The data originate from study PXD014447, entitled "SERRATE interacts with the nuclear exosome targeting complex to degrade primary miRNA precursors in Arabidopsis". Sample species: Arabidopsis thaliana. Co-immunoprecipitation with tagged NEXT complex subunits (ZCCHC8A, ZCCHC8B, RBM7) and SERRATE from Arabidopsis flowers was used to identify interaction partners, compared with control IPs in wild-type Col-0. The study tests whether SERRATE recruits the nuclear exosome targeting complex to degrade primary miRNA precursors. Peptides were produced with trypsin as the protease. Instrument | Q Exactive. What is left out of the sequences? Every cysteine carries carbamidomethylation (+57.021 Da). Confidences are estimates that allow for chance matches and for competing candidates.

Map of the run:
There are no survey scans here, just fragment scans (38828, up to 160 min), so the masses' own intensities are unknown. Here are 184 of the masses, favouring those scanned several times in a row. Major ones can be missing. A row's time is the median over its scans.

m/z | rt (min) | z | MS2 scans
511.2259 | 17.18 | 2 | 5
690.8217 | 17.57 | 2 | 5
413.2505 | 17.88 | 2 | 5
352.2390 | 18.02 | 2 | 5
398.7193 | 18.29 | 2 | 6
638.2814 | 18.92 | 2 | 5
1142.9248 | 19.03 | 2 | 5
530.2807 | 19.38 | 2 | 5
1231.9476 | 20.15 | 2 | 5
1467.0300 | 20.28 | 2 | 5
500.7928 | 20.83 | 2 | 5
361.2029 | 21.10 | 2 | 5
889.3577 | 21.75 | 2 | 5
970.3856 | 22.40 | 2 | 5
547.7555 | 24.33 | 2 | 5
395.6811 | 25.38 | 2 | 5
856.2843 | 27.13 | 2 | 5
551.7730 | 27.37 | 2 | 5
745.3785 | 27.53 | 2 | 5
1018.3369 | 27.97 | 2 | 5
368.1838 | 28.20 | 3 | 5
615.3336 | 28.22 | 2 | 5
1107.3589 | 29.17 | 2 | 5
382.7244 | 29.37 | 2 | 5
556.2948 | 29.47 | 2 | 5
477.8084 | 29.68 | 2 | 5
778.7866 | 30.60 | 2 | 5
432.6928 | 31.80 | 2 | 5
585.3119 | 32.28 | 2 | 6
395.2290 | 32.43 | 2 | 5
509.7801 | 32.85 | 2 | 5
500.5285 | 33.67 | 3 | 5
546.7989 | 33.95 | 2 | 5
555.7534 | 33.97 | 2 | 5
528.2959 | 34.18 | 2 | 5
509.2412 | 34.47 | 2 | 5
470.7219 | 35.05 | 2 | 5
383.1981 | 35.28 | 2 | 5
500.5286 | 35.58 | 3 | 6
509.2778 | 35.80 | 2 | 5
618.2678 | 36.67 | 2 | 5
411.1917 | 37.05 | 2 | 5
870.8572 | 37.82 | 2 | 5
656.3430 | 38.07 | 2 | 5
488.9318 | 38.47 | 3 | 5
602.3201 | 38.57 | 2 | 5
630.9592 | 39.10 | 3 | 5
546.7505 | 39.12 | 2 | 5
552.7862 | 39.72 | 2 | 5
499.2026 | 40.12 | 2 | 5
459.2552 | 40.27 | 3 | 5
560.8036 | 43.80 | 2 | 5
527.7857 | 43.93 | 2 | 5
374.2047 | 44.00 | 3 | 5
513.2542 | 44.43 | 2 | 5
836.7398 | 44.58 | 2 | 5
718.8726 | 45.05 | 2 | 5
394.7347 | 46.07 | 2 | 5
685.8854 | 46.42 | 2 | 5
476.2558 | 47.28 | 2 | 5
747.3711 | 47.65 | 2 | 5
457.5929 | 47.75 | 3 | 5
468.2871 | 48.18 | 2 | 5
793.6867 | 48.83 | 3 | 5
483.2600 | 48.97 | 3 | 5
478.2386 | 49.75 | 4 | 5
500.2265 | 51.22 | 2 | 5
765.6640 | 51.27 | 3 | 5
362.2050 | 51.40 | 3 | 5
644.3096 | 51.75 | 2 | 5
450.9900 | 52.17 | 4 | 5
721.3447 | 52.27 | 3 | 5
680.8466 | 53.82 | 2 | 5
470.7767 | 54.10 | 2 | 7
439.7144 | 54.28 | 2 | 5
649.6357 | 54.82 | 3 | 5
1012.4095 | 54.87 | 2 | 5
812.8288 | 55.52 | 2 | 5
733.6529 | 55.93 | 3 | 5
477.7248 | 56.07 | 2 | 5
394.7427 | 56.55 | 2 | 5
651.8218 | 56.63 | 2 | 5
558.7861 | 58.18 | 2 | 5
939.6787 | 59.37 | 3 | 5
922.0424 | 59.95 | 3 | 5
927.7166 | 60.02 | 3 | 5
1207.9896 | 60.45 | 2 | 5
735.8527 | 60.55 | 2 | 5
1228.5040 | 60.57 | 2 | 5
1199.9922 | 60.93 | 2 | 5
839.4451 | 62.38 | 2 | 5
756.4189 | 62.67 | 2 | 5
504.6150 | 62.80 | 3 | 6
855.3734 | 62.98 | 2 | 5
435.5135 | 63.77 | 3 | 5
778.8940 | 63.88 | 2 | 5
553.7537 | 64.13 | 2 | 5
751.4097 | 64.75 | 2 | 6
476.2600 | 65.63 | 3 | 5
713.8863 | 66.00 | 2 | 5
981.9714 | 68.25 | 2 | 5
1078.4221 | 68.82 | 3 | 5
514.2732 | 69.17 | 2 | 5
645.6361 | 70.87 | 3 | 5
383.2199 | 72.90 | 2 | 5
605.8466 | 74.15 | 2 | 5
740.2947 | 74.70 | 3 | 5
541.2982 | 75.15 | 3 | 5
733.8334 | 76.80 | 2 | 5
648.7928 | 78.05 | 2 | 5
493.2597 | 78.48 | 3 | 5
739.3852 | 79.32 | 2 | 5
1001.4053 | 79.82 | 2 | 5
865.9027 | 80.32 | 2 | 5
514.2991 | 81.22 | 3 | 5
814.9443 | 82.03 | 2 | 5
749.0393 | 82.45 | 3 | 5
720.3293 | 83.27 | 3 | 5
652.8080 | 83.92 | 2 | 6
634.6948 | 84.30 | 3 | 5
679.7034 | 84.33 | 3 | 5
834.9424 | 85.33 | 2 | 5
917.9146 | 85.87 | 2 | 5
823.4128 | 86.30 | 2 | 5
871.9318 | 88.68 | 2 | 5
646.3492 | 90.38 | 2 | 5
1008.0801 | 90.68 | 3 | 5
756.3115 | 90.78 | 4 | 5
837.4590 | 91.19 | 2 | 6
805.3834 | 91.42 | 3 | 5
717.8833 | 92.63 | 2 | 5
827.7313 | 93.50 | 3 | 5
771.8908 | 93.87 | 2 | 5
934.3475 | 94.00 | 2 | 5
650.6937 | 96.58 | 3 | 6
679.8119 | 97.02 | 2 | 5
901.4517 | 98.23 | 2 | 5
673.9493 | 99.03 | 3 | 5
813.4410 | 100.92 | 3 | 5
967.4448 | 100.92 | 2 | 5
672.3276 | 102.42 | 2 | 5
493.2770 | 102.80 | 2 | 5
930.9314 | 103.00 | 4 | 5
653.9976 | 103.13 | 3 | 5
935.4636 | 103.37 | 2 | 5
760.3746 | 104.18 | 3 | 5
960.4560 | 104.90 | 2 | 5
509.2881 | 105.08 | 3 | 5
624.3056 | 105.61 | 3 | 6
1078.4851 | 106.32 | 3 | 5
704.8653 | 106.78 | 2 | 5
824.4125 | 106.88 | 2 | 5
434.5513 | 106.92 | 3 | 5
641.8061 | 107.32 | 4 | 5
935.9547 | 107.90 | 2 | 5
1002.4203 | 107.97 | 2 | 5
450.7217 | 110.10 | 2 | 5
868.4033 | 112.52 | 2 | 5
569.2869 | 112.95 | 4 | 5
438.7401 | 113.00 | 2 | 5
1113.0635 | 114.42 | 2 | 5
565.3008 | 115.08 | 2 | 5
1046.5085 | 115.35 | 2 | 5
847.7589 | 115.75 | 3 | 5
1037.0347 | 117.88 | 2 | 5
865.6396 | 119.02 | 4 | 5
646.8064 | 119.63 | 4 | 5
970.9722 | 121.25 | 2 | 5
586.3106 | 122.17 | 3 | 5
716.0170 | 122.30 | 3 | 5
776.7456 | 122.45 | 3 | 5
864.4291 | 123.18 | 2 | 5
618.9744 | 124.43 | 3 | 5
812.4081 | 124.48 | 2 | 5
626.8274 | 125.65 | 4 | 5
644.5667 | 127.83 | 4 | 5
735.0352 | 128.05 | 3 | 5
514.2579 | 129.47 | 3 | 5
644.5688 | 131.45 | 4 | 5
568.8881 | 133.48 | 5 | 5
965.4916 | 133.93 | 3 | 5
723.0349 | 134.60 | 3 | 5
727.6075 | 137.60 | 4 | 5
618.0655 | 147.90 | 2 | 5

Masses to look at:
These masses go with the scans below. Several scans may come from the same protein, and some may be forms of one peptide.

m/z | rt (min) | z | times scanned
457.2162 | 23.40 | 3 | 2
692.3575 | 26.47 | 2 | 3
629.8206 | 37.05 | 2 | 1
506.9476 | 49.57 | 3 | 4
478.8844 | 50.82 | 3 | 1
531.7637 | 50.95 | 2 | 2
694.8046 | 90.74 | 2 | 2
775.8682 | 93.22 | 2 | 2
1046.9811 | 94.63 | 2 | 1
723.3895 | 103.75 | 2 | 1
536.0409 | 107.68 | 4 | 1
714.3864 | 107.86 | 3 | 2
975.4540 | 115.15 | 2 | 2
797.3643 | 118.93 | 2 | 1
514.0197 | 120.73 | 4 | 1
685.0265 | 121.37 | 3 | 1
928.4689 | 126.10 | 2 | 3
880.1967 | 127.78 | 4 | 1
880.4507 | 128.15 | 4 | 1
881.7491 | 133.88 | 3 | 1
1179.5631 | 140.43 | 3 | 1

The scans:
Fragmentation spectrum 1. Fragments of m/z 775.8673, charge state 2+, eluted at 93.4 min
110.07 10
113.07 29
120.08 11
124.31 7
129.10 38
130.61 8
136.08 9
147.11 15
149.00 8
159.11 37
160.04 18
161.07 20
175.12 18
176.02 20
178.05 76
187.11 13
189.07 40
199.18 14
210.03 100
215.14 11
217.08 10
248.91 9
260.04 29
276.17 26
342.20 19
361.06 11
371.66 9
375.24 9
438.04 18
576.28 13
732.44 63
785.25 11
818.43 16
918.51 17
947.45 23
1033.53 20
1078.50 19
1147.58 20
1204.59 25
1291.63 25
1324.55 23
Candidate sequences:
#1 GMASGGGDGEPFLVTR - 0.99
Identified fragments:
110.07 10 ?
113.07 29 ?
120.08 11 imm. F
124.31 7 ?
129.10 38 ?
130.61 8 ?
136.08 9 ?
147.11 15 ?
149.00 8 ?
159.11 37 ?
160.04 18 ?
161.07 20 a2
175.12 18 y1
176.02 20 ?
178.05 76 ?
187.11 13 ?
189.07 40 b2
199.18 14 ?
210.03 100 ?
215.14 11 ?
217.08 10 ?
248.91 9 ?
260.04 29 ?
276.17 26 y2
342.20 19 ?
361.06 11 ?
371.66 9 ?
375.24 9 y3
438.04 18 ?
576.28 13 ?
732.44 63 y6
785.25 11 ?
818.43 16 ?
918.51 17 y8
947.45 23 ?
1033.53 20 y9
1078.50 19 ?
1147.58 20 y11
1204.59 25 y12
1291.63 25 y13
1324.55 23 ?

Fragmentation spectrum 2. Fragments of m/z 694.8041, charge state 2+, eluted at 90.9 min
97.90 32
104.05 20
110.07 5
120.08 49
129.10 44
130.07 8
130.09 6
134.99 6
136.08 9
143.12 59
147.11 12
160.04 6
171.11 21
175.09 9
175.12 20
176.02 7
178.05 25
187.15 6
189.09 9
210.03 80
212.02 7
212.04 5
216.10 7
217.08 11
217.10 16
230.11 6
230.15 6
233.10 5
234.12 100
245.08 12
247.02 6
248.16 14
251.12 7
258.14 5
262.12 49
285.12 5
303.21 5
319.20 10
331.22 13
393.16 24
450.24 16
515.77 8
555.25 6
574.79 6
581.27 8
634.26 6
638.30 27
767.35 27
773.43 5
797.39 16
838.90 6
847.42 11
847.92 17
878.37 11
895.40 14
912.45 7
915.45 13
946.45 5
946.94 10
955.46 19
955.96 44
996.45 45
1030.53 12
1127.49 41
Candidate sequences:
#1 NFMTQEGMMATK - 0.99
Identified fragments:
97.90 32 ?
104.05 20 imm. M
110.07 5 ?
120.08 49 imm. F
129.10 44 y1-H2O
130.07 8 ?
130.09 6 y1-NH3
134.99 6 ?
136.08 9 ?
143.12 59 ?
147.11 12 y1
160.04 6 ?
171.11 21 ?
175.09 9 ?
175.12 20 ?
176.02 7 ?
178.05 25 ?
187.15 6 ?
189.09 9 ?
210.03 80 ?
212.02 7 ?
212.04 5 ?
216.10 7 ?
217.08 11 ?
217.10 16 ?
230.11 6 internal TQ
230.15 6 y2-H2O
233.10 5 internal MT
234.12 100 a2
245.08 12 ?
247.02 6 ?
248.16 14 y2
251.12 7 ?
258.14 5 ?
262.12 49 b2
285.12 5 ?
303.21 5 ?
319.20 10 y3
331.22 13 ?
393.16 24 b3
450.24 16 y4
515.77 8 ?
555.25 6 y10-H2O++
574.79 6 ?
581.27 8 y5
634.26 6 ?
638.30 27 y6
767.35 27 y7
773.43 5 ?
797.39 16 ?
838.90 6 ?
847.42 11 ?
847.92 17 ?
878.37 11 y8-NH3
895.40 14 y8
912.45 7 ?
915.45 13 ?
946.45 5 ?
946.94 10 ?
955.46 19 ?
955.96 44 ?
996.45 45 y9
1030.53 12 ?
1127.49 41 y10

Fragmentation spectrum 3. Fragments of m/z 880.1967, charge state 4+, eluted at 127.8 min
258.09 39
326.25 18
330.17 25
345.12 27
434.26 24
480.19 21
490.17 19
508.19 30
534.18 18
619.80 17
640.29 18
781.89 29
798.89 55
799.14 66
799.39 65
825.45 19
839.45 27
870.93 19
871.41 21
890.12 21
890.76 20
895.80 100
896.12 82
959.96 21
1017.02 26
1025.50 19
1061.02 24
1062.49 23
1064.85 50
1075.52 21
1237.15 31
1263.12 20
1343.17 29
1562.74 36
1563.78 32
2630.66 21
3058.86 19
Candidate sequences:
#1 LLVPCSYPN(+0.98)GSPSLLDKLPVETSKENEDLSSK - 0.60
#2 something else - 0.40
Identified fragments:
258.09 39 ?
326.25 18 b3
330.17 25 internal VET
345.12 27 ?
434.26 24 y4
480.19 21 ?
490.17 19 ?
508.19 30 internal PCSY
534.18 18 ?
619.80 17 ?
640.29 18 ?
781.89 29 y14++
798.89 55 y29++++
799.14 66 y29++++ iso1
799.39 65 y29++++ iso2
825.45 19 ?
839.45 27 ?
870.93 19 ?
871.41 21 ?
890.12 21 ?
890.76 20 ?
895.80 100 y25+++
896.12 82 ?
959.96 21 ?
1017.02 26 ?
1025.50 19 ?
1061.02 24 ?
1062.49 23 ?
1064.85 50 y29+++
1075.52 21 ?
1237.15 31 y23++
1263.12 20 ?
1343.17 29 y25++
1562.74 36 y14
1563.78 32 ?
2630.66 21 ?
3058.86 19 ?

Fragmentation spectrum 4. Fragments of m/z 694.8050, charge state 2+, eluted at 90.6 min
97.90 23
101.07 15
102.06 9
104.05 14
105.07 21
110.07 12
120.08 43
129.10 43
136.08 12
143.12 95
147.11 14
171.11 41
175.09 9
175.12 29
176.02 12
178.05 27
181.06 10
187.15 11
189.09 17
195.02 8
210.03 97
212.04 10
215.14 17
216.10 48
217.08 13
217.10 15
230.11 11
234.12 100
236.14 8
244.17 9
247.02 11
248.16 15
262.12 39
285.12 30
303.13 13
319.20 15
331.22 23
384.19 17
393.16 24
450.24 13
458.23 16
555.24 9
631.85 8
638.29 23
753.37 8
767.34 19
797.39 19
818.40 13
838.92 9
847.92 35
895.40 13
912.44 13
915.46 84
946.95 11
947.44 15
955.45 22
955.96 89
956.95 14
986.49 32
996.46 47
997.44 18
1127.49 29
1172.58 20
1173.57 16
The same precursor as scan 2 and at about the same time. The peaks in common include scan 2's y2, y3, y4, y6, y7, y8, y9 and y10.
Candidate sequences:
#1 NFMTQEGMMATK - 0.99
Identified fragments:
97.90 23 ?
101.07 15 imm. Q
102.06 9 imm. E
104.05 14 imm. M
105.07 21 ?
110.07 12 ?
120.08 43 imm. F
129.10 43 y1-H2O
136.08 12 ?
143.12 95 ?
147.11 14 y1
171.11 41 ?
175.09 9 ?
175.12 29 ?
176.02 12 ?
178.05 27 ?
181.06 10 ?
187.15 11 ?
189.09 17 ?
195.02 8 ?
210.03 97 ?
212.04 10 ?
215.14 17 ?
216.10 48 ?
217.08 13 ?
217.10 15 ?
230.11 11 ?
234.12 100 a2
236.14 8 ?
244.17 9 ?
247.02 11 ?
248.16 15 y2
262.12 39 b2
285.12 30 ?
303.13 13 ?
319.20 15 y3
331.22 23 ?
384.19 17 ?
393.16 24 b3
450.24 13 y4
458.23 16 ?
555.24 9 y10-H2O++
631.85 8 ?
638.29 23 y6
753.37 8 ?
767.34 19 y7
797.39 19 ?
818.40 13 ?
838.92 9 ?
847.92 35 ?
895.40 13 y8
912.44 13 ?
915.46 84 ?
946.95 11 ?
947.44 15 ?
955.45 22 ?
955.96 89 ?
956.95 14 ?
986.49 32 ?
996.46 47 y9
997.44 18 ?
1127.49 29 y10
1172.58 20 ?
1173.57 16 ?
Likely co-fragmented peptide: SQSVAPPQWTMR [z=2] - y1 (175.12); b2 (216.10); b3 (303.13); y6 (818.40); y7 (915.46); y8 (986.49); y10 (1172.58)

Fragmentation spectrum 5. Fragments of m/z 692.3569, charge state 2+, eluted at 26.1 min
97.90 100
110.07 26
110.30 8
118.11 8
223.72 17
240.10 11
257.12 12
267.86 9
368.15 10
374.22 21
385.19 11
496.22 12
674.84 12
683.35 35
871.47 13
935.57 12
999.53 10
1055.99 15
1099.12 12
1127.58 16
Candidate sequences:
#1 QQQQQQQLQAR - 0.90
Identified fragments:
97.90 100 ?
110.07 26 ?
110.30 8 ?
118.11 8 ?
223.72 17 ?
240.10 11 b2-NH3
257.12 12 b2
267.86 9 ?
368.15 10 b3-NH3
374.22 21 y3
385.19 11 b3
496.22 12 b4-NH3
674.84 12 ?
683.35 35 prec-H2O++
871.47 13 y7
935.57 12 ?
999.53 10 y8
1055.99 15 ?
1099.12 12 ?
1127.58 16 y9

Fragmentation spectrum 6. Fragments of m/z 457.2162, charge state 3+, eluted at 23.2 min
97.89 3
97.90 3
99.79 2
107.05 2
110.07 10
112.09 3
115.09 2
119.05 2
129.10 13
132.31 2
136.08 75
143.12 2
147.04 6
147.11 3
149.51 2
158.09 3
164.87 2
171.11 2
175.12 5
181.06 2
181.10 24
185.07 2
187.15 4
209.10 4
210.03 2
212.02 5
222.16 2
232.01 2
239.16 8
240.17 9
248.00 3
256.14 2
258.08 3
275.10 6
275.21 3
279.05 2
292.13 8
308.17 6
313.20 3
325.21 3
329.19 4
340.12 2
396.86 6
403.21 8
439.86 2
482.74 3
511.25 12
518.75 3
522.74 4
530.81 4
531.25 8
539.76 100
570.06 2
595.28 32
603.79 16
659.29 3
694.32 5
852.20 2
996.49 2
Candidate sequences:
#1 YQGGGGRYQGGGGR - 0.99
Identified fragments:
97.89 3 ?
97.90 3 ?
99.79 2 ?
107.05 2 ?
110.07 10 ?
112.09 3 imm. R-NH3
115.09 2 ?
119.05 2 ?
129.10 13 ?
132.31 2 ?
136.08 75 imm. Y
143.12 2 ?
147.04 6 ?
147.11 3 ?
149.51 2 ?
158.09 3 y1-NH3
164.87 2 ?
171.11 2 ?
175.12 5 y1
181.06 2 ?
181.10 24 ?
185.07 2 ?
187.15 4 ?
209.10 4 ?
210.03 2 ?
212.02 5 ?
222.16 2 ?
232.01 2 ?
239.16 8 ?
240.17 9 ?
248.00 3 ?
256.14 2 ?
258.08 3 ?
275.10 6 b2-NH3
275.21 3 ?
279.05 2 ?
292.13 8 b2
308.17 6 ?
313.20 3 ?
325.21 3 ?
329.19 4 ?
340.12 2 ?
396.86 6 ?
403.21 8 y5
439.86 2 ?
482.74 3 y10++
511.25 12 y11++
518.75 3 ?
522.74 4 ?
530.81 4 ?
531.25 8 y12-NH3++
539.76 100 y12++
570.06 2 ?
595.28 32 y13-NH3++
603.79 16 y13++
659.29 3 b7-NH3
694.32 5 y7
852.20 2 ?
996.49 2 ?

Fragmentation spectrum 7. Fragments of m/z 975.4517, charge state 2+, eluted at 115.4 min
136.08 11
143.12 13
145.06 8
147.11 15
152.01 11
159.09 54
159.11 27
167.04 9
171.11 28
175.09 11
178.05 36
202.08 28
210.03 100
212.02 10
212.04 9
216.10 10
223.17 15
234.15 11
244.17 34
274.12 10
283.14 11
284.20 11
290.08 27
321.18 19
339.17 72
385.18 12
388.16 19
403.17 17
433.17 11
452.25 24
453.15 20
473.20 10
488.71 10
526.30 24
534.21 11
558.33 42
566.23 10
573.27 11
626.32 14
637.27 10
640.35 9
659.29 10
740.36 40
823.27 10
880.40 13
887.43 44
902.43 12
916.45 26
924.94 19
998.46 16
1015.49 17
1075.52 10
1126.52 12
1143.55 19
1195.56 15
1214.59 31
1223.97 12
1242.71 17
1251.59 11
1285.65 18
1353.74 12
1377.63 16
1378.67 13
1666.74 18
Candidate sequences:
#1 AVICEYAQQFGGGTFSSK - 0.90
Identified fragments:
136.08 11 imm. Y
143.12 13 a2
145.06 8 ?
147.11 15 y1
152.01 11 ?
159.09 54 ?
159.11 27 ?
167.04 9 ?
171.11 28 b2
175.09 11 ?
178.05 36 ?
202.08 28 ?
210.03 100 ?
212.02 10 ?
212.04 9 ?
216.10 10 internal GGT
223.17 15 ?
234.15 11 y2
244.17 34 ?
274.12 10 ?
283.14 11 ?
284.20 11 b3
290.08 27 ?
321.18 19 y3
339.17 72 ?
385.18 12 ?
388.16 19 ?
403.17 17 internal ICE
433.17 11 ?
452.25 24 ?
453.15 20 internal CEY
473.20 10 ?
488.71 10 ?
526.30 24 ?
534.21 11 ?
558.33 42 ?
566.23 10 internal ICEY
573.27 11 b5
626.32 14 y6
637.27 10 ?
640.35 9 ?
659.29 10 ?
740.36 40 y8
823.27 10 ?
880.40 13 ?
887.43 44 y9
902.43 12 ?
916.45 26 ?
924.94 19 ?
998.46 16 y10-NH3
1015.49 17 y10
1075.52 10 ?
1126.52 12 y11-NH3
1143.55 19 y11
1195.56 15 ?
1214.59 31 y12
1223.97 12 ?
1242.71 17 ?
1251.59 11 ?
1285.65 18 ?
1353.74 12 ?
1377.63 16 y13
1378.67 13 ?
1666.74 18 y15

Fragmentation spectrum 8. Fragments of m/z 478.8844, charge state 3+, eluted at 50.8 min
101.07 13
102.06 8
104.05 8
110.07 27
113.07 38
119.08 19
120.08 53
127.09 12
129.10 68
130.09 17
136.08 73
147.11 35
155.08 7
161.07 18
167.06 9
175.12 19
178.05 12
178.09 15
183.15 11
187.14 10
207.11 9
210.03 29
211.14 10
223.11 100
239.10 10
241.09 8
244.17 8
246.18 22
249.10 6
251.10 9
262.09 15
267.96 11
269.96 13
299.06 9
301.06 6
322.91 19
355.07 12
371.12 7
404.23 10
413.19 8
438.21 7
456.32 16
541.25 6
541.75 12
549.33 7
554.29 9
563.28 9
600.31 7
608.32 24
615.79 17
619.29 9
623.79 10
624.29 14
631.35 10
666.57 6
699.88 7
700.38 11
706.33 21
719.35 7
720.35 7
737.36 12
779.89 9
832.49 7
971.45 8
Candidate sequences:
#1 GMFQQHSMQGQR - 0.90
Identified fragments:
101.07 13 imm. Q
102.06 8 ?
104.05 8 imm. M
110.07 27 imm. H
113.07 38 ?
119.08 19 ?
120.08 53 imm. F
127.09 12 ?
129.10 68 ?
130.09 17 ?
136.08 73 ?
147.11 35 ?
155.08 7 ?
161.07 18 a2
167.06 9 ?
175.12 19 y1
178.05 12 ?
178.09 15 ?
183.15 11 ?
187.14 10 ?
207.11 9 ?
210.03 29 ?
211.14 10 ?
223.11 100 ?
239.10 10 ?
241.09 8 ?
244.17 8 ?
246.18 22 ?
249.10 6 ?
251.10 9 ?
262.09 15 ?
267.96 11 ?
269.96 13 ?
299.06 9 ?
301.06 6 ?
322.91 19 ?
355.07 12 ?
371.12 7 ?
404.23 10 ?
413.19 8 y7-H2O++
438.21 7 ?
456.32 16 ?
541.25 6 y9-H2O++
541.75 12 y9-NH3++
549.33 7 ?
554.29 9 ?
563.28 9 ?
600.31 7 ?
608.32 24 ?
615.79 17 ?
619.29 9 y5
623.79 10 y10++
624.29 14 y10++ iso1
631.35 10 ?
666.57 6 ?
699.88 7 ?
700.38 11 ?
706.33 21 y6
719.35 7 ?
720.35 7 ?
737.36 12 ?
779.89 9 ?
832.49 7 ?
971.45 8 y8

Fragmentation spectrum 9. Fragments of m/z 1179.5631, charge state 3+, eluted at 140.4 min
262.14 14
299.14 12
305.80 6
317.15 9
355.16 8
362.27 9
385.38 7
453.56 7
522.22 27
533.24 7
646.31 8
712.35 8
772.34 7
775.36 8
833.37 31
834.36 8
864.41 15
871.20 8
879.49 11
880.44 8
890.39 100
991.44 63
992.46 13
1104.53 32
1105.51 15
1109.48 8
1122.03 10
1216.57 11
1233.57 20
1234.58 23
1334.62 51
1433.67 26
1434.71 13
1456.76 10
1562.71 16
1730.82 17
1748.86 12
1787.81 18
Candidate sequences:
#1 SASAIESFALEQLESNAGPAEVTELTGPDVMEDK isolated at M+1 - 0.85
#2 something else - 0.15
Identified fragments:
262.14 14 y2
299.14 12 b4-H2O
305.80 6 ?
317.15 9 b4
355.16 8 ?
362.27 9 ?
385.38 7 ?
453.56 7 ?
522.22 27 y4
533.24 7 ?
646.31 8 b7
712.35 8 ?
772.34 7 ?
775.36 8 b8-H2O
833.37 31 y7
834.36 8 ?
864.41 15 b9
871.20 8 ?
879.49 11 ?
880.44 8 ?
890.39 100 y8
991.44 63 y9
992.46 13 ?
1104.53 32 y10
1105.51 15 ?
1109.48 8 ?
1122.03 10 ?
1216.57 11 b12-H2O
1233.57 20 y11
1234.58 23 b12
1334.62 51 y12
1433.67 26 y13
1434.71 13 ?
1456.76 10 ?
1562.71 16 y14
1730.82 17 y16
1748.86 12 b17
1787.81 18 ?

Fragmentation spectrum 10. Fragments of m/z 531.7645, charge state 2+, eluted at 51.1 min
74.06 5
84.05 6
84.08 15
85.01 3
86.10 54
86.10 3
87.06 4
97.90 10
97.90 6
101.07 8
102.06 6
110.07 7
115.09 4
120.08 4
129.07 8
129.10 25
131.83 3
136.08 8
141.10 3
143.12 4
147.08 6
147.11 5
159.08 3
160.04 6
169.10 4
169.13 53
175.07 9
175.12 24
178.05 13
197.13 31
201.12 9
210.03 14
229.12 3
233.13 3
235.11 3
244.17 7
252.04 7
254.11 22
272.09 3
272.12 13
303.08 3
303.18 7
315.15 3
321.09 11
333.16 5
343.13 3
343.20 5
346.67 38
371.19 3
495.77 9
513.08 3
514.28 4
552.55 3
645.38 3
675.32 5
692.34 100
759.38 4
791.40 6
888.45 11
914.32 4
Candidate sequences:
#1 SSPVPYEGAR - 0.99
Identified fragments:
74.06 5 ?
84.05 6 imm. E-H2O
84.08 15 ?
85.01 3 ?
86.10 54 ?
86.10 3 ?
87.06 4 ?
97.90 10 ?
97.90 6 ?
101.07 8 ?
102.06 6 imm. E
110.07 7 ?
115.09 4 ?
120.08 4 ?
129.07 8 ?
129.10 25 ?
131.83 3 ?
136.08 8 imm. Y
141.10 3 ?
143.12 4 ?
147.08 6 a2
147.11 5 ?
159.08 3 ?
160.04 6 ?
169.10 4 ?
169.13 53 ?
175.07 9 b2
175.12 24 y1
178.05 13 ?
197.13 31 ?
201.12 9 ?
210.03 14 ?
229.12 3 ?
233.13 3 ?
235.11 3 ?
244.17 7 ?
252.04 7 ?
254.11 22 b3-H2O
272.09 3 ?
272.12 13 b3
303.08 3 ?
303.18 7 y3
315.15 3 ?
321.09 11 ?
333.16 5 ?
343.13 3 ?
343.20 5 a4
346.67 38 y6++
371.19 3 b4
495.77 9 ?
513.08 3 ?
514.28 4 ?
552.55 3 ?
645.38 3 ?
675.32 5 y6-NH3
692.34 100 y6
759.38 4 ?
791.40 6 y7
888.45 11 y8
914.32 4 ?

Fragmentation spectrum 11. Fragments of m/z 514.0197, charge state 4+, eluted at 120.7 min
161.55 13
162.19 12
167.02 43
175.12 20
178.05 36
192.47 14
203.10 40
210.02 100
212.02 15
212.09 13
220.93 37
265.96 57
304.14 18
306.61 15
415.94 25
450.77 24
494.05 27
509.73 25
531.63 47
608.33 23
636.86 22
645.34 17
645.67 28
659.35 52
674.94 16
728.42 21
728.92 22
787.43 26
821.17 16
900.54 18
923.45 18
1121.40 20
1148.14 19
Candidate sequences:
#1 TETEHALLEEIKEINQR - 0.90
Identified fragments:
161.55 13 ?
162.19 12 ?
167.02 43 ?
175.12 20 y1
178.05 36 ?
192.47 14 ?
203.10 40 a2
210.02 100 ?
212.02 15 ?
212.09 13 ?
220.93 37 ?
265.96 57 ?
304.14 18 ?
306.61 15 ?
415.94 25 ?
450.77 24 y7++
494.05 27 ?
509.73 25 ?
531.63 47 y13+++
608.33 23 y15+++
636.86 22 ?
645.34 17 ?
645.67 28 ?
659.35 52 y5
674.94 16 ?
728.42 21 y12++
728.92 22 y12++ iso1
787.43 26 y6
821.17 16 ?
900.54 18 y7
923.45 18 ?
1121.40 20 ?
1148.14 19 ?

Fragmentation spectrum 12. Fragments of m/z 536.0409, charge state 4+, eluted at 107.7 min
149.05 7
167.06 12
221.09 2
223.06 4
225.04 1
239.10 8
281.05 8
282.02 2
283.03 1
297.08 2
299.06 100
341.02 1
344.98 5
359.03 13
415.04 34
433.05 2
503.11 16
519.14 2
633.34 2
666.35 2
Candidate sequences:
#1 LSQEKIPHFNAPIYLENK - 0.60
#2 something else - 0.40
Identified fragments:
149.05 7 ?
167.06 12 ?
221.09 2 ?
223.06 4 ?
225.04 1 ?
239.10 8 ?
281.05 8 ?
282.02 2 ?
283.03 1 ?
297.08 2 ?
299.06 100 ?
341.02 1 ?
344.98 5 ?
359.03 13 ?
415.04 34 ?
433.05 2 ?
503.11 16 ?
519.14 2 ?
633.34 2 b11++
666.35 2 y5

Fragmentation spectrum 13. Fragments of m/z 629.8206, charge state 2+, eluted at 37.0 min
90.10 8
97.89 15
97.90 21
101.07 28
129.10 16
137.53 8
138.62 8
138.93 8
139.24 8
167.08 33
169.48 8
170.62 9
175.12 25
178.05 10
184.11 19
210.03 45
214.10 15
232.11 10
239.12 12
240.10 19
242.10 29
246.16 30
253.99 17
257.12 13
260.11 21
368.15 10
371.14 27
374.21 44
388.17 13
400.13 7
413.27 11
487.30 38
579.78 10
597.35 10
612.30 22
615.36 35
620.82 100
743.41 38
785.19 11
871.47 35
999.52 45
Candidate sequences:
#1 QMQQQQLQAR - 0.99
Identified fragments:
90.10 8 ?
97.89 15 ?
97.90 21 ?
101.07 28 a1
129.10 16 ?
137.53 8 ?
138.62 8 ?
138.93 8 ?
139.24 8 ?
167.08 33 ?
169.48 8 ?
170.62 9 ?
175.12 25 y1
178.05 10 ?
184.11 19 ?
210.03 45 ?
214.10 15 ?
232.11 10 a2
239.12 12 ?
240.10 19 ?
242.10 29 b2-H2O
246.16 30 y2
253.99 17 ?
257.12 13 internal QQ
260.11 21 b2
368.15 10 ?
371.14 27 b3-NH3
374.21 44 y3
388.17 13 b3
400.13 7 ?
413.27 11 ?
487.30 38 y4
579.78 10 ?
597.35 10 ?
612.30 22 ?
615.36 35 y5
620.82 100 prec-H2O++
743.41 38 y6
785.19 11 ?
871.47 35 y7
999.52 45 y8

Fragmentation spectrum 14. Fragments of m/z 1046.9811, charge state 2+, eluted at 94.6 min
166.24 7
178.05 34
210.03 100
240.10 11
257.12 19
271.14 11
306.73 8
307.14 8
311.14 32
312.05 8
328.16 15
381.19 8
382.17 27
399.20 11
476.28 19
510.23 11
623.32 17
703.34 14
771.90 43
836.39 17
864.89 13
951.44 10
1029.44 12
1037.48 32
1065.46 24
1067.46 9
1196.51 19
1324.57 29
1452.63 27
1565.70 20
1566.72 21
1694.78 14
Candidate sequences: no confident match

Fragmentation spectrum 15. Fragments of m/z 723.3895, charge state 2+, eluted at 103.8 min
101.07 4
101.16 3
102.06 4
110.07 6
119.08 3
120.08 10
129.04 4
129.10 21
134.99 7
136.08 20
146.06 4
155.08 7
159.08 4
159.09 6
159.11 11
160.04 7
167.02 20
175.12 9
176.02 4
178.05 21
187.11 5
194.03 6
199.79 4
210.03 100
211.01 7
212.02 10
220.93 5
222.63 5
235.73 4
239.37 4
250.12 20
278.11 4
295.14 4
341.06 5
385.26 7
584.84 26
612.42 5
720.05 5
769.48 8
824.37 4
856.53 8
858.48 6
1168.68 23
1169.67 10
Candidate sequences:
#1 NYPGSASSALLPIR - 0.90
Identified fragments:
101.07 4 ?
101.16 3 ?
102.06 4 ?
110.07 6 ?
119.08 3 ?
120.08 10 ?
129.04 4 ?
129.10 21 ?
134.99 7 ?
136.08 20 imm. Y
146.06 4 ?
155.08 7 ?
159.08 4 ?
159.09 6 ?
159.11 11 ?
160.04 7 ?
167.02 20 ?
175.12 9 y1
176.02 4 ?
178.05 21 ?
187.11 5 ?
194.03 6 ?
199.79 4 ?
210.03 100 ?
211.01 7 ?
212.02 10 ?
220.93 5 ?
222.63 5 ?
235.73 4 ?
239.37 4 ?
250.12 20 a2
278.11 4 b2
295.14 4 ?
341.06 5 ?
385.26 7 y3
584.84 26 y12++
612.42 5 ?
720.05 5 ?
769.48 8 ?
824.37 4 ?
856.53 8 y8
858.48 6 ?
1168.68 23 y12
1169.67 10 ?

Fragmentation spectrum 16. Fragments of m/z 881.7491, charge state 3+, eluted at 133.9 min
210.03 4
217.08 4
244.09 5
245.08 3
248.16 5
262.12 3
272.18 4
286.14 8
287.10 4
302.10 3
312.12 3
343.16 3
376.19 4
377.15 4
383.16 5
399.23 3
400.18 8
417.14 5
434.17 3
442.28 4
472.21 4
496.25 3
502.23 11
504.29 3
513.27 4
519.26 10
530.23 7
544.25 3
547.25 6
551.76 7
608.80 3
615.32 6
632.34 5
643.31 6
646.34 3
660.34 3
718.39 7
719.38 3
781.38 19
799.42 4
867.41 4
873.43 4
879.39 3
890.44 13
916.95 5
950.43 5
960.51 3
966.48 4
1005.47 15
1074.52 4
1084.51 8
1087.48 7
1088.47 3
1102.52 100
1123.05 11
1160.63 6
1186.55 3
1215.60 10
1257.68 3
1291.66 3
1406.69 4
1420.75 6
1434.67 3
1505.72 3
Candidate sequences:
#1 DEGPPSEVVEVATFVHACEGDAVTK - 0.99
Identified fragments:
210.03 4 ?
217.08 4 a2
244.09 5 ?
245.08 3 b2
248.16 5 y2
262.12 3 ?
272.18 4 ?
286.14 8 ?
287.10 4 ?
302.10 3 b3
312.12 3 ?
343.16 3 ?
376.19 4 ?
377.15 4 ?
383.16 5 ?
399.23 3 ?
400.18 8 ?
417.14 5 ?
434.17 3 ?
442.28 4 ?
472.21 4 ?
496.25 3 ?
502.23 11 ?
504.29 3 ?
513.27 4 ?
519.26 10 ?
530.23 7 ?
544.25 3 y10++
547.25 6 ?
551.76 7 ?
608.80 3 ?
615.32 6 ?
632.34 5 ?
643.31 6 ?
646.34 3 ?
660.34 3 ?
718.39 7 ?
719.38 3 ?
781.38 19 y22+++
799.42 4 ?
867.41 4 y16++
873.43 4 ?
879.39 3 y8
890.44 13 ?
916.95 5 y17++
950.43 5 y9
960.51 3 ?
966.48 4 y18++
1005.47 15 ?
1074.52 4 y20++
1084.51 8 ?
1087.48 7 y10
1088.47 3 ?
1102.52 100 ?
1123.05 11 y21++
1160.63 6 ?
1186.55 3 y11
1215.60 10 ?
1257.68 3 ?
1291.66 3 ?
1406.69 4 ?
1420.75 6 ?
1434.67 3 y13
1505.72 3 y14

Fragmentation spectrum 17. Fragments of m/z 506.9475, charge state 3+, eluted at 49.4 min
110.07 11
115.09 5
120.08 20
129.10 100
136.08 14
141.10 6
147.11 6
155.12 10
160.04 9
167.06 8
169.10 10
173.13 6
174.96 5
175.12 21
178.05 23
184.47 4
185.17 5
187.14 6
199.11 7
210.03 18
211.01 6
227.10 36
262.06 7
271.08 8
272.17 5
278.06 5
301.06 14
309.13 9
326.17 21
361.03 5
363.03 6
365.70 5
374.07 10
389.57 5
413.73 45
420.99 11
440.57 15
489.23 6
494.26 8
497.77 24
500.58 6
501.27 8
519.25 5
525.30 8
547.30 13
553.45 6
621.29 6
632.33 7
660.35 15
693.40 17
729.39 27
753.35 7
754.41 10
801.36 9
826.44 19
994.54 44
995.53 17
Candidate sequences:
#1 KAPEVPAPPKEAER - 0.99
Identified fragments:
110.07 11 ?
115.09 5 ?
120.08 20 ?
129.10 100 ?
136.08 14 ?
141.10 6 ?
147.11 6 ?
155.12 10 ?
160.04 9 ?
167.06 8 ?
169.10 10 ?
173.13 6 ?
174.96 5 ?
175.12 21 y1
178.05 23 ?
184.47 4 ?
185.17 5 ?
187.14 6 ?
199.11 7 ?
210.03 18 ?
211.01 6 ?
227.10 36 ?
262.06 7 ?
271.08 8 ?
272.17 5 ?
278.06 5 ?
301.06 14 ?
309.13 9 ?
326.17 21 internal PEV
361.03 5 ?
363.03 6 ?
365.70 5 ?
374.07 10 ?
389.57 5 ?
413.73 45 y7++
420.99 11 ?
440.57 15 y12+++
489.23 6 ?
494.26 8 internal PEVPA
497.77 24 y9++
500.58 6 ?
501.27 8 prec-NH3+++
519.25 5 ?
525.30 8 b5
547.30 13 y10++
553.45 6 ?
621.29 6 ?
632.33 7 y5
660.35 15 y12++
693.40 17 b7
729.39 27 y6
753.35 7 ?
754.41 10 ?
801.36 9 ?
826.44 19 y7
994.54 44 y9
995.53 17 ?

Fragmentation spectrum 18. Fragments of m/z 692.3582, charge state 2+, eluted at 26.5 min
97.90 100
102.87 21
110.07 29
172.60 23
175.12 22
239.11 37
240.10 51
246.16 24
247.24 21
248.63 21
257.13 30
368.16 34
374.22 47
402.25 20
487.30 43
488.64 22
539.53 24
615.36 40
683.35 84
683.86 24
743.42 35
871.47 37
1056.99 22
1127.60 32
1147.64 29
The same precursor as scan 5 and at about the same time. Recurring here: scan 5's b2, y3, y7 and y9.
Candidate sequences:
#1 QQQQQQQLQAR - 0.99
Identified fragments:
97.90 100 ?
102.87 21 ?
110.07 29 ?
172.60 23 ?
175.12 22 y1
239.11 37 b2-H2O
240.10 51 b2-NH3
246.16 24 y2
247.24 21 ?
248.63 21 ?
257.13 30 b2
368.16 34 b3-NH3
374.22 47 y3
402.25 20 ?
487.30 43 y4
488.64 22 ?
539.53 24 ?
615.36 40 y5
683.35 84 prec-H2O++
683.86 24 ?
743.42 35 y6
871.47 37 y7
1056.99 22 ?
1127.60 32 y9
1147.64 29 ?

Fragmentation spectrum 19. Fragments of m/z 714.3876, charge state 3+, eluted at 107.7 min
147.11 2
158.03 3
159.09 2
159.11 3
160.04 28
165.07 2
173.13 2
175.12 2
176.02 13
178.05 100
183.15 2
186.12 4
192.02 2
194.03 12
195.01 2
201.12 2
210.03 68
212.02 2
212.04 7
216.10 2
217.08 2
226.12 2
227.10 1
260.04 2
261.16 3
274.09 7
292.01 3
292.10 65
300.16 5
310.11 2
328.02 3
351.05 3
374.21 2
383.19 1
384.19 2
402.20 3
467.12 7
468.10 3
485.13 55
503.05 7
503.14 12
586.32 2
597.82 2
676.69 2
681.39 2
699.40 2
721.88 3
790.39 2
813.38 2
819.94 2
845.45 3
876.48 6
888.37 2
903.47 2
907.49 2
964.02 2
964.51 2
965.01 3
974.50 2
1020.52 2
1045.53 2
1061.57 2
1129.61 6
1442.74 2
Candidate sequences:
#1 LSQEKIPHFNAPIYLENK - 0.90
Identified fragments:
147.11 2 y1
158.03 3 ?
159.09 2 ?
159.11 3 ?
160.04 28 ?
165.07 2 ?
173.13 2 a2
175.12 2 ?
176.02 13 ?
178.05 100 ?
183.15 2 ?
186.12 4 ?
192.02 2 ?
194.03 12 ?
195.01 2 ?
201.12 2 b2
210.03 68 ?
212.02 2 ?
212.04 7 ?
216.10 2 ?
217.08 2 ?
226.12 2 ?
227.10 1 ?
260.04 2 ?
261.16 3 y2
274.09 7 ?
292.01 3 ?
292.10 65 ?
300.16 5 ?
310.11 2 ?
328.02 3 ?
351.05 3 ?
374.21 2 ?
383.19 1 ?
384.19 2 ?
402.20 3 ?
467.12 7 ?
468.10 3 ?
485.13 55 ?
503.05 7 ?
503.14 12 ?
586.32 2 b5
597.82 2 b10++
676.69 2 y17+++
681.39 2 b6-H2O
699.40 2 ?
721.88 3 y12++
790.39 2 ?
813.38 2 ?
819.94 2 b14++
845.45 3 ?
876.48 6 y7
888.37 2 ?
903.47 2 ?
907.49 2 ?
964.02 2 ?
964.51 2 ?
965.01 3 ?
974.50 2 ?
1020.52 2 ?
1045.53 2 ?
1061.57 2 y9
1129.61 6 ?
1442.74 2 y12

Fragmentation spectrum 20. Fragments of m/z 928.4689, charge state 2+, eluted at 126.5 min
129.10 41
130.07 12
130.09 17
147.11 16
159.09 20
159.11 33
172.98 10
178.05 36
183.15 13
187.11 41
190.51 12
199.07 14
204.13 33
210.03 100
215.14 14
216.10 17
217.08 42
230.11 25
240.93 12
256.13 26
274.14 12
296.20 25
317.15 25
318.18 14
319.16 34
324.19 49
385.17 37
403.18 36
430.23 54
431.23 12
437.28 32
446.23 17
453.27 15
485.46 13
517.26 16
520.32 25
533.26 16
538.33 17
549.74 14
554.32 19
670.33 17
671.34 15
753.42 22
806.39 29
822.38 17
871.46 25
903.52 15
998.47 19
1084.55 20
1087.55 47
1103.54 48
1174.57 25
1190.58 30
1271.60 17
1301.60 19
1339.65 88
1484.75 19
Candidate sequences:
#1 GTGLSTPLICSSM(+15.99)LQFK - 0.90
Identified fragments:
129.10 41 y1-H2O
130.07 12 ?
130.09 17 y1-NH3
147.11 16 y1
159.09 20 ?
159.11 33 ?
172.98 10 ?
178.05 36 ?
183.15 13 ?
187.11 41 ?
190.51 12 ?
199.07 14 ?
204.13 33 ?
210.03 100 ?
215.14 14 ?
216.10 17 b3
217.08 42 ?
230.11 25 ?
240.93 12 ?
256.13 26 ?
274.14 12 ?
296.20 25 ?
317.15 25 ?
318.18 14 ?
319.16 34 ?
324.19 49 ?
385.17 37 ?
403.18 36 ?
430.23 54 ?
431.23 12 ?
437.28 32 ?
446.23 17 ?
453.27 15 ?
485.46 13 ?
517.26 16 b6
520.32 25 ?
533.26 16 ?
538.33 17 ?
549.74 14 ?
554.32 19 ?
670.33 17 ?
671.34 15 ?
753.42 22 ?
806.39 29 ?
822.38 17 ?
871.46 25 ?
903.52 15 ?
998.47 19 ?
1084.55 20 ?
1087.55 47 b11
1103.54 48 ?
1174.57 25 b12
1190.58 30 ?
1271.60 17 ?
1301.60 19 ?
1339.65 88 y11
1484.75 19 ?

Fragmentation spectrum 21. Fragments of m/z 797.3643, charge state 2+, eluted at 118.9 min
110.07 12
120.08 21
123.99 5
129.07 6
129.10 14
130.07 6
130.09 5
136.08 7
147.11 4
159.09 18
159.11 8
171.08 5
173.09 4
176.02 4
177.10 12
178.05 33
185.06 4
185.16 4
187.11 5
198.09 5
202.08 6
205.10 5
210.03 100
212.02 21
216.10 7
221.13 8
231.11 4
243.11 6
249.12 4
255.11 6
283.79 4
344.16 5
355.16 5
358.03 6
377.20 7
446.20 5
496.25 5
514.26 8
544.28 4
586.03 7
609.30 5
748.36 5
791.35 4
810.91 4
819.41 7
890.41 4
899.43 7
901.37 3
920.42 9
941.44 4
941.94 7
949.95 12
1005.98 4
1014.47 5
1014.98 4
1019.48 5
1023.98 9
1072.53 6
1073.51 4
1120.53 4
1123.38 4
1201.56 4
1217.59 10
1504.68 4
Candidate sequences:
#1 GFGDPTVFDNAYYK - 0.99
Identified fragments:
110.07 12 ?
120.08 21 imm. F
123.99 5 ?
129.07 6 ?
129.10 14 y1-H2O
130.07 6 ?
130.09 5 y1-NH3
136.08 7 imm. Y
147.11 4 y1
159.09 18 ?
159.11 8 ?
171.08 5 ?
173.09 4 ?
176.02 4 ?
177.10 12 a2
178.05 33 ?
185.06 4 ?
185.16 4 ?
187.11 5 ?
198.09 5 ?
202.08 6 ?
205.10 5 b2
210.03 100 ?
212.02 21 ?
216.10 7 ?
221.13 8 ?
231.11 4 ?
243.11 6 ?
249.12 4 ?
255.11 6 ?
283.79 4 ?
344.16 5 ?
355.16 5 ?
358.03 6 ?
377.20 7 ?
446.20 5 ?
496.25 5 ?
514.26 8 ?
544.28 4 ?
586.03 7 ?
609.30 5 y10++
748.36 5 ?
791.35 4 ?
810.91 4 ?
819.41 7 ?
890.41 4 ?
899.43 7 ?
901.37 3 ?
920.42 9 y7
941.44 4 ?
941.94 7 ?
949.95 12 ?
1005.98 4 ?
1014.47 5 ?
1014.98 4 ?
1019.48 5 y8
1023.98 9 ?
1072.53 6 ?
1073.51 4 ?
1120.53 4 y9
1123.38 4 ?
1201.56 4 ?
1217.59 10 y10
1504.68 4 ?

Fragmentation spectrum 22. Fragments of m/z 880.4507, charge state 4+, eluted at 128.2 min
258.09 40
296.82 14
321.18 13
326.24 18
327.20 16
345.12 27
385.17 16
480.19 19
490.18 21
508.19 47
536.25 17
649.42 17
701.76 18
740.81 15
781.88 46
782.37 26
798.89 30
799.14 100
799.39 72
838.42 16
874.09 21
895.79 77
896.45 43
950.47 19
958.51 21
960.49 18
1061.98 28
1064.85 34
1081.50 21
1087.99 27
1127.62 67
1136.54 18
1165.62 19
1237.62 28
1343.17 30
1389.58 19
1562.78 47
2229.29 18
Candidate sequences:
#1 LLVPCSYPN(+0.98)GSPSLLDKLPVETSKENEDLSSK isolated at M+1 - 0.30
#2 LLVPCSYPNGSPSLLDKLPVETSKENEDLSSK isolated at M+2 - 0.25
#3 something else - 0.45
The 1 Da shift has two readings: isotope or deamidation.
Identified fragments, assuming the first:
258.09 40 ?
296.82 14 ?
321.18 13 y3
326.24 18 b3
327.20 16 ?
345.12 27 internal PCS
385.17 16 ?
480.19 19 ?
490.18 21 ?
508.19 47 internal PCSY
536.25 17 ?
649.42 17 ?
701.76 18 ?
740.81 15 ?
781.88 46 y14++
782.37 26 ?
798.89 30 y29++++
799.14 100 y29++++ iso1
799.39 72 y29++++ iso2
838.42 16 y15++
874.09 21 ?
895.79 77 y25+++
896.45 43 ?
950.47 19 ?
958.51 21 ?
960.49 18 ?
1061.98 28 ?
1064.85 34 y29+++
1081.50 21 ?
1087.99 27 ?
1127.62 67 ?
1136.54 18 y10
1165.62 19 ?
1237.62 28 ?
1343.17 30 y25++
1389.58 19 ?
1562.78 47 y14
2229.29 18 ?

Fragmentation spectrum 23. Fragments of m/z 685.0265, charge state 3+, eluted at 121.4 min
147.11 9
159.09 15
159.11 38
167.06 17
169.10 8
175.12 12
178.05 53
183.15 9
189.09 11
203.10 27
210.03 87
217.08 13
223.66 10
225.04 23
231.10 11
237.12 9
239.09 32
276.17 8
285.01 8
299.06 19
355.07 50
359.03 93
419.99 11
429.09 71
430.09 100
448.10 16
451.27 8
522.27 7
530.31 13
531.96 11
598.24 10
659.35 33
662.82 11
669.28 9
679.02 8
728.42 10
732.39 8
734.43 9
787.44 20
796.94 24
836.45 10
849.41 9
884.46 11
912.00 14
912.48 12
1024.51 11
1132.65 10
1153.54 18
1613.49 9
The same neutral mass as scan 11, in a different charge state. Recurring here: scan 11's y1, y5, y6 and y12++.
Candidate sequences:
#1 TETEHALLEEIKEINQR - 0.99
Identified fragments:
147.11 9 ?
159.09 15 ?
159.11 38 ?
167.06 17 ?
169.10 8 ?
175.12 12 y1
178.05 53 ?
183.15 9 ?
189.09 11 ?
203.10 27 a2
210.03 87 ?
217.08 13 ?
223.66 10 ?
225.04 23 ?
231.10 11 b2
237.12 9 ?
239.09 32 ?
276.17 8 ?
285.01 8 ?
299.06 19 ?
355.07 50 ?
359.03 93 ?
419.99 11 ?
429.09 71 ?
430.09 100 ?
448.10 16 ?
451.27 8 ?
522.27 7 ?
530.31 13 y4
531.96 11 ?
598.24 10 b5
659.35 33 y5
662.82 11 ?
669.28 9 b6
679.02 8 prec-H2O+++
728.42 10 y12++
732.39 8 ?
734.43 9 ?
787.44 20 y6
796.94 24 y13++
836.45 10 ?
849.41 9 ?
884.46 11 ?
912.00 14 y15++
912.48 12 ?
1024.51 11 b9
1132.65 10 ?
1153.54 18 b10
1613.49 9 ?

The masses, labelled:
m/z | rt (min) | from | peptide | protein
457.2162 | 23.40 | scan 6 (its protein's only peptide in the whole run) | YQGGGGRYQGGGGR | GRP3S (or a close relative) (rests on one peptide)
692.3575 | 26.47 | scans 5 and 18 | QQQQQQQLQAR | MED15A
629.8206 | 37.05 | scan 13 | QMQQQQLQAR | MED15A
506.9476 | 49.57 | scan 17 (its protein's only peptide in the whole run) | KAPEVPAPPKEAER | Uncharacterized protein (A0A5S9X1G7) (rests on one peptide)
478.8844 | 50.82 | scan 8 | GMFQQHSMQGQR | MED15A
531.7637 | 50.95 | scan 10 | SSPVPYEGAR | PDIL2-2
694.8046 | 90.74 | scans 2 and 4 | NFMTQEGMMATK | MED15A
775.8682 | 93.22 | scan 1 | GMASGGGDGEPFLVTR | tRNA pseudouridine(55) synthase (Q9LY83)
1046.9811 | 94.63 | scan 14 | not assigned | -
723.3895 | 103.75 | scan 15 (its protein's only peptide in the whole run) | NYPGSASSALLPIR | GLOX1 (rests on one peptide)
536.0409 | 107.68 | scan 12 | LSQEKIPHFNAPIYLENK (uncertain) | At3g03920, if the peptide is right
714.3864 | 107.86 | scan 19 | LSQEKIPHFNAPIYLENK | At3g03920
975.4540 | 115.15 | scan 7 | AVICEYAQQFGGGTFSSK | MED15A
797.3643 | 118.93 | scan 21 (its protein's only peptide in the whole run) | GFGDPTVFDNAYYK | APX6 (rests on one peptide)
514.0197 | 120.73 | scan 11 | TETEHALLEEIKEINQR | MED15A
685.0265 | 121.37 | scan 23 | TETEHALLEEIKEINQR | MED15A
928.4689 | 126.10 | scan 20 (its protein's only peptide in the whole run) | GTGLSTPLICSSM(+15.99)LQFK | DM3Hh0 (A0A068LMZ4) (rests on one peptide)
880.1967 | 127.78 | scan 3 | LLVPCSYPN(+0.98)GSPSLLDKLPVETSKENEDLSSK (uncertain) | MED15A, if the peptide is right
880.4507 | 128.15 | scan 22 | LLVPCSYPN(+0.98)GSPSLLDKLPVETSKENEDLSSK isolated at M+1 (only a guess) | MED15A, if the peptide is right
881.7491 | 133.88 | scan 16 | DEGPPSEVVEVATFVHACEGDAVTK | At3g03920
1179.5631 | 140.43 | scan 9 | SASAIESFALEQLESNAGPAEVTELTGPDVMEDK isolated at M+1 | PDIL2-2

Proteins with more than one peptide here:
- Scans 2, 4, 5, 7, 8, 11, 13, 18 and 23: 6 peptides of Mediator of RNA polymerase II transcription subunit 15a (MED15A, F4I171). These scans cover residues 848-868, 894-905, 1108-1119, 1167-1183 and 1307-1324 of its 1335 residues. Scans 3 and 22 may belong here too.
- Scans 9 and 10: 2 peptides of Protein disulfide-isomerase like 2-2 (PDIL2-2, Q9MAU6). These scans cover residues 251-294 of its 447 residues.
- Scans 16 and 19: 2 peptides of Putative H/ACA ribonucleoprotein complex subunit 1-like protein 1 (At3g03920, Q8VZT0). These scans cover residues 51-93 of its 202 residues. Scan 12 may belong here too.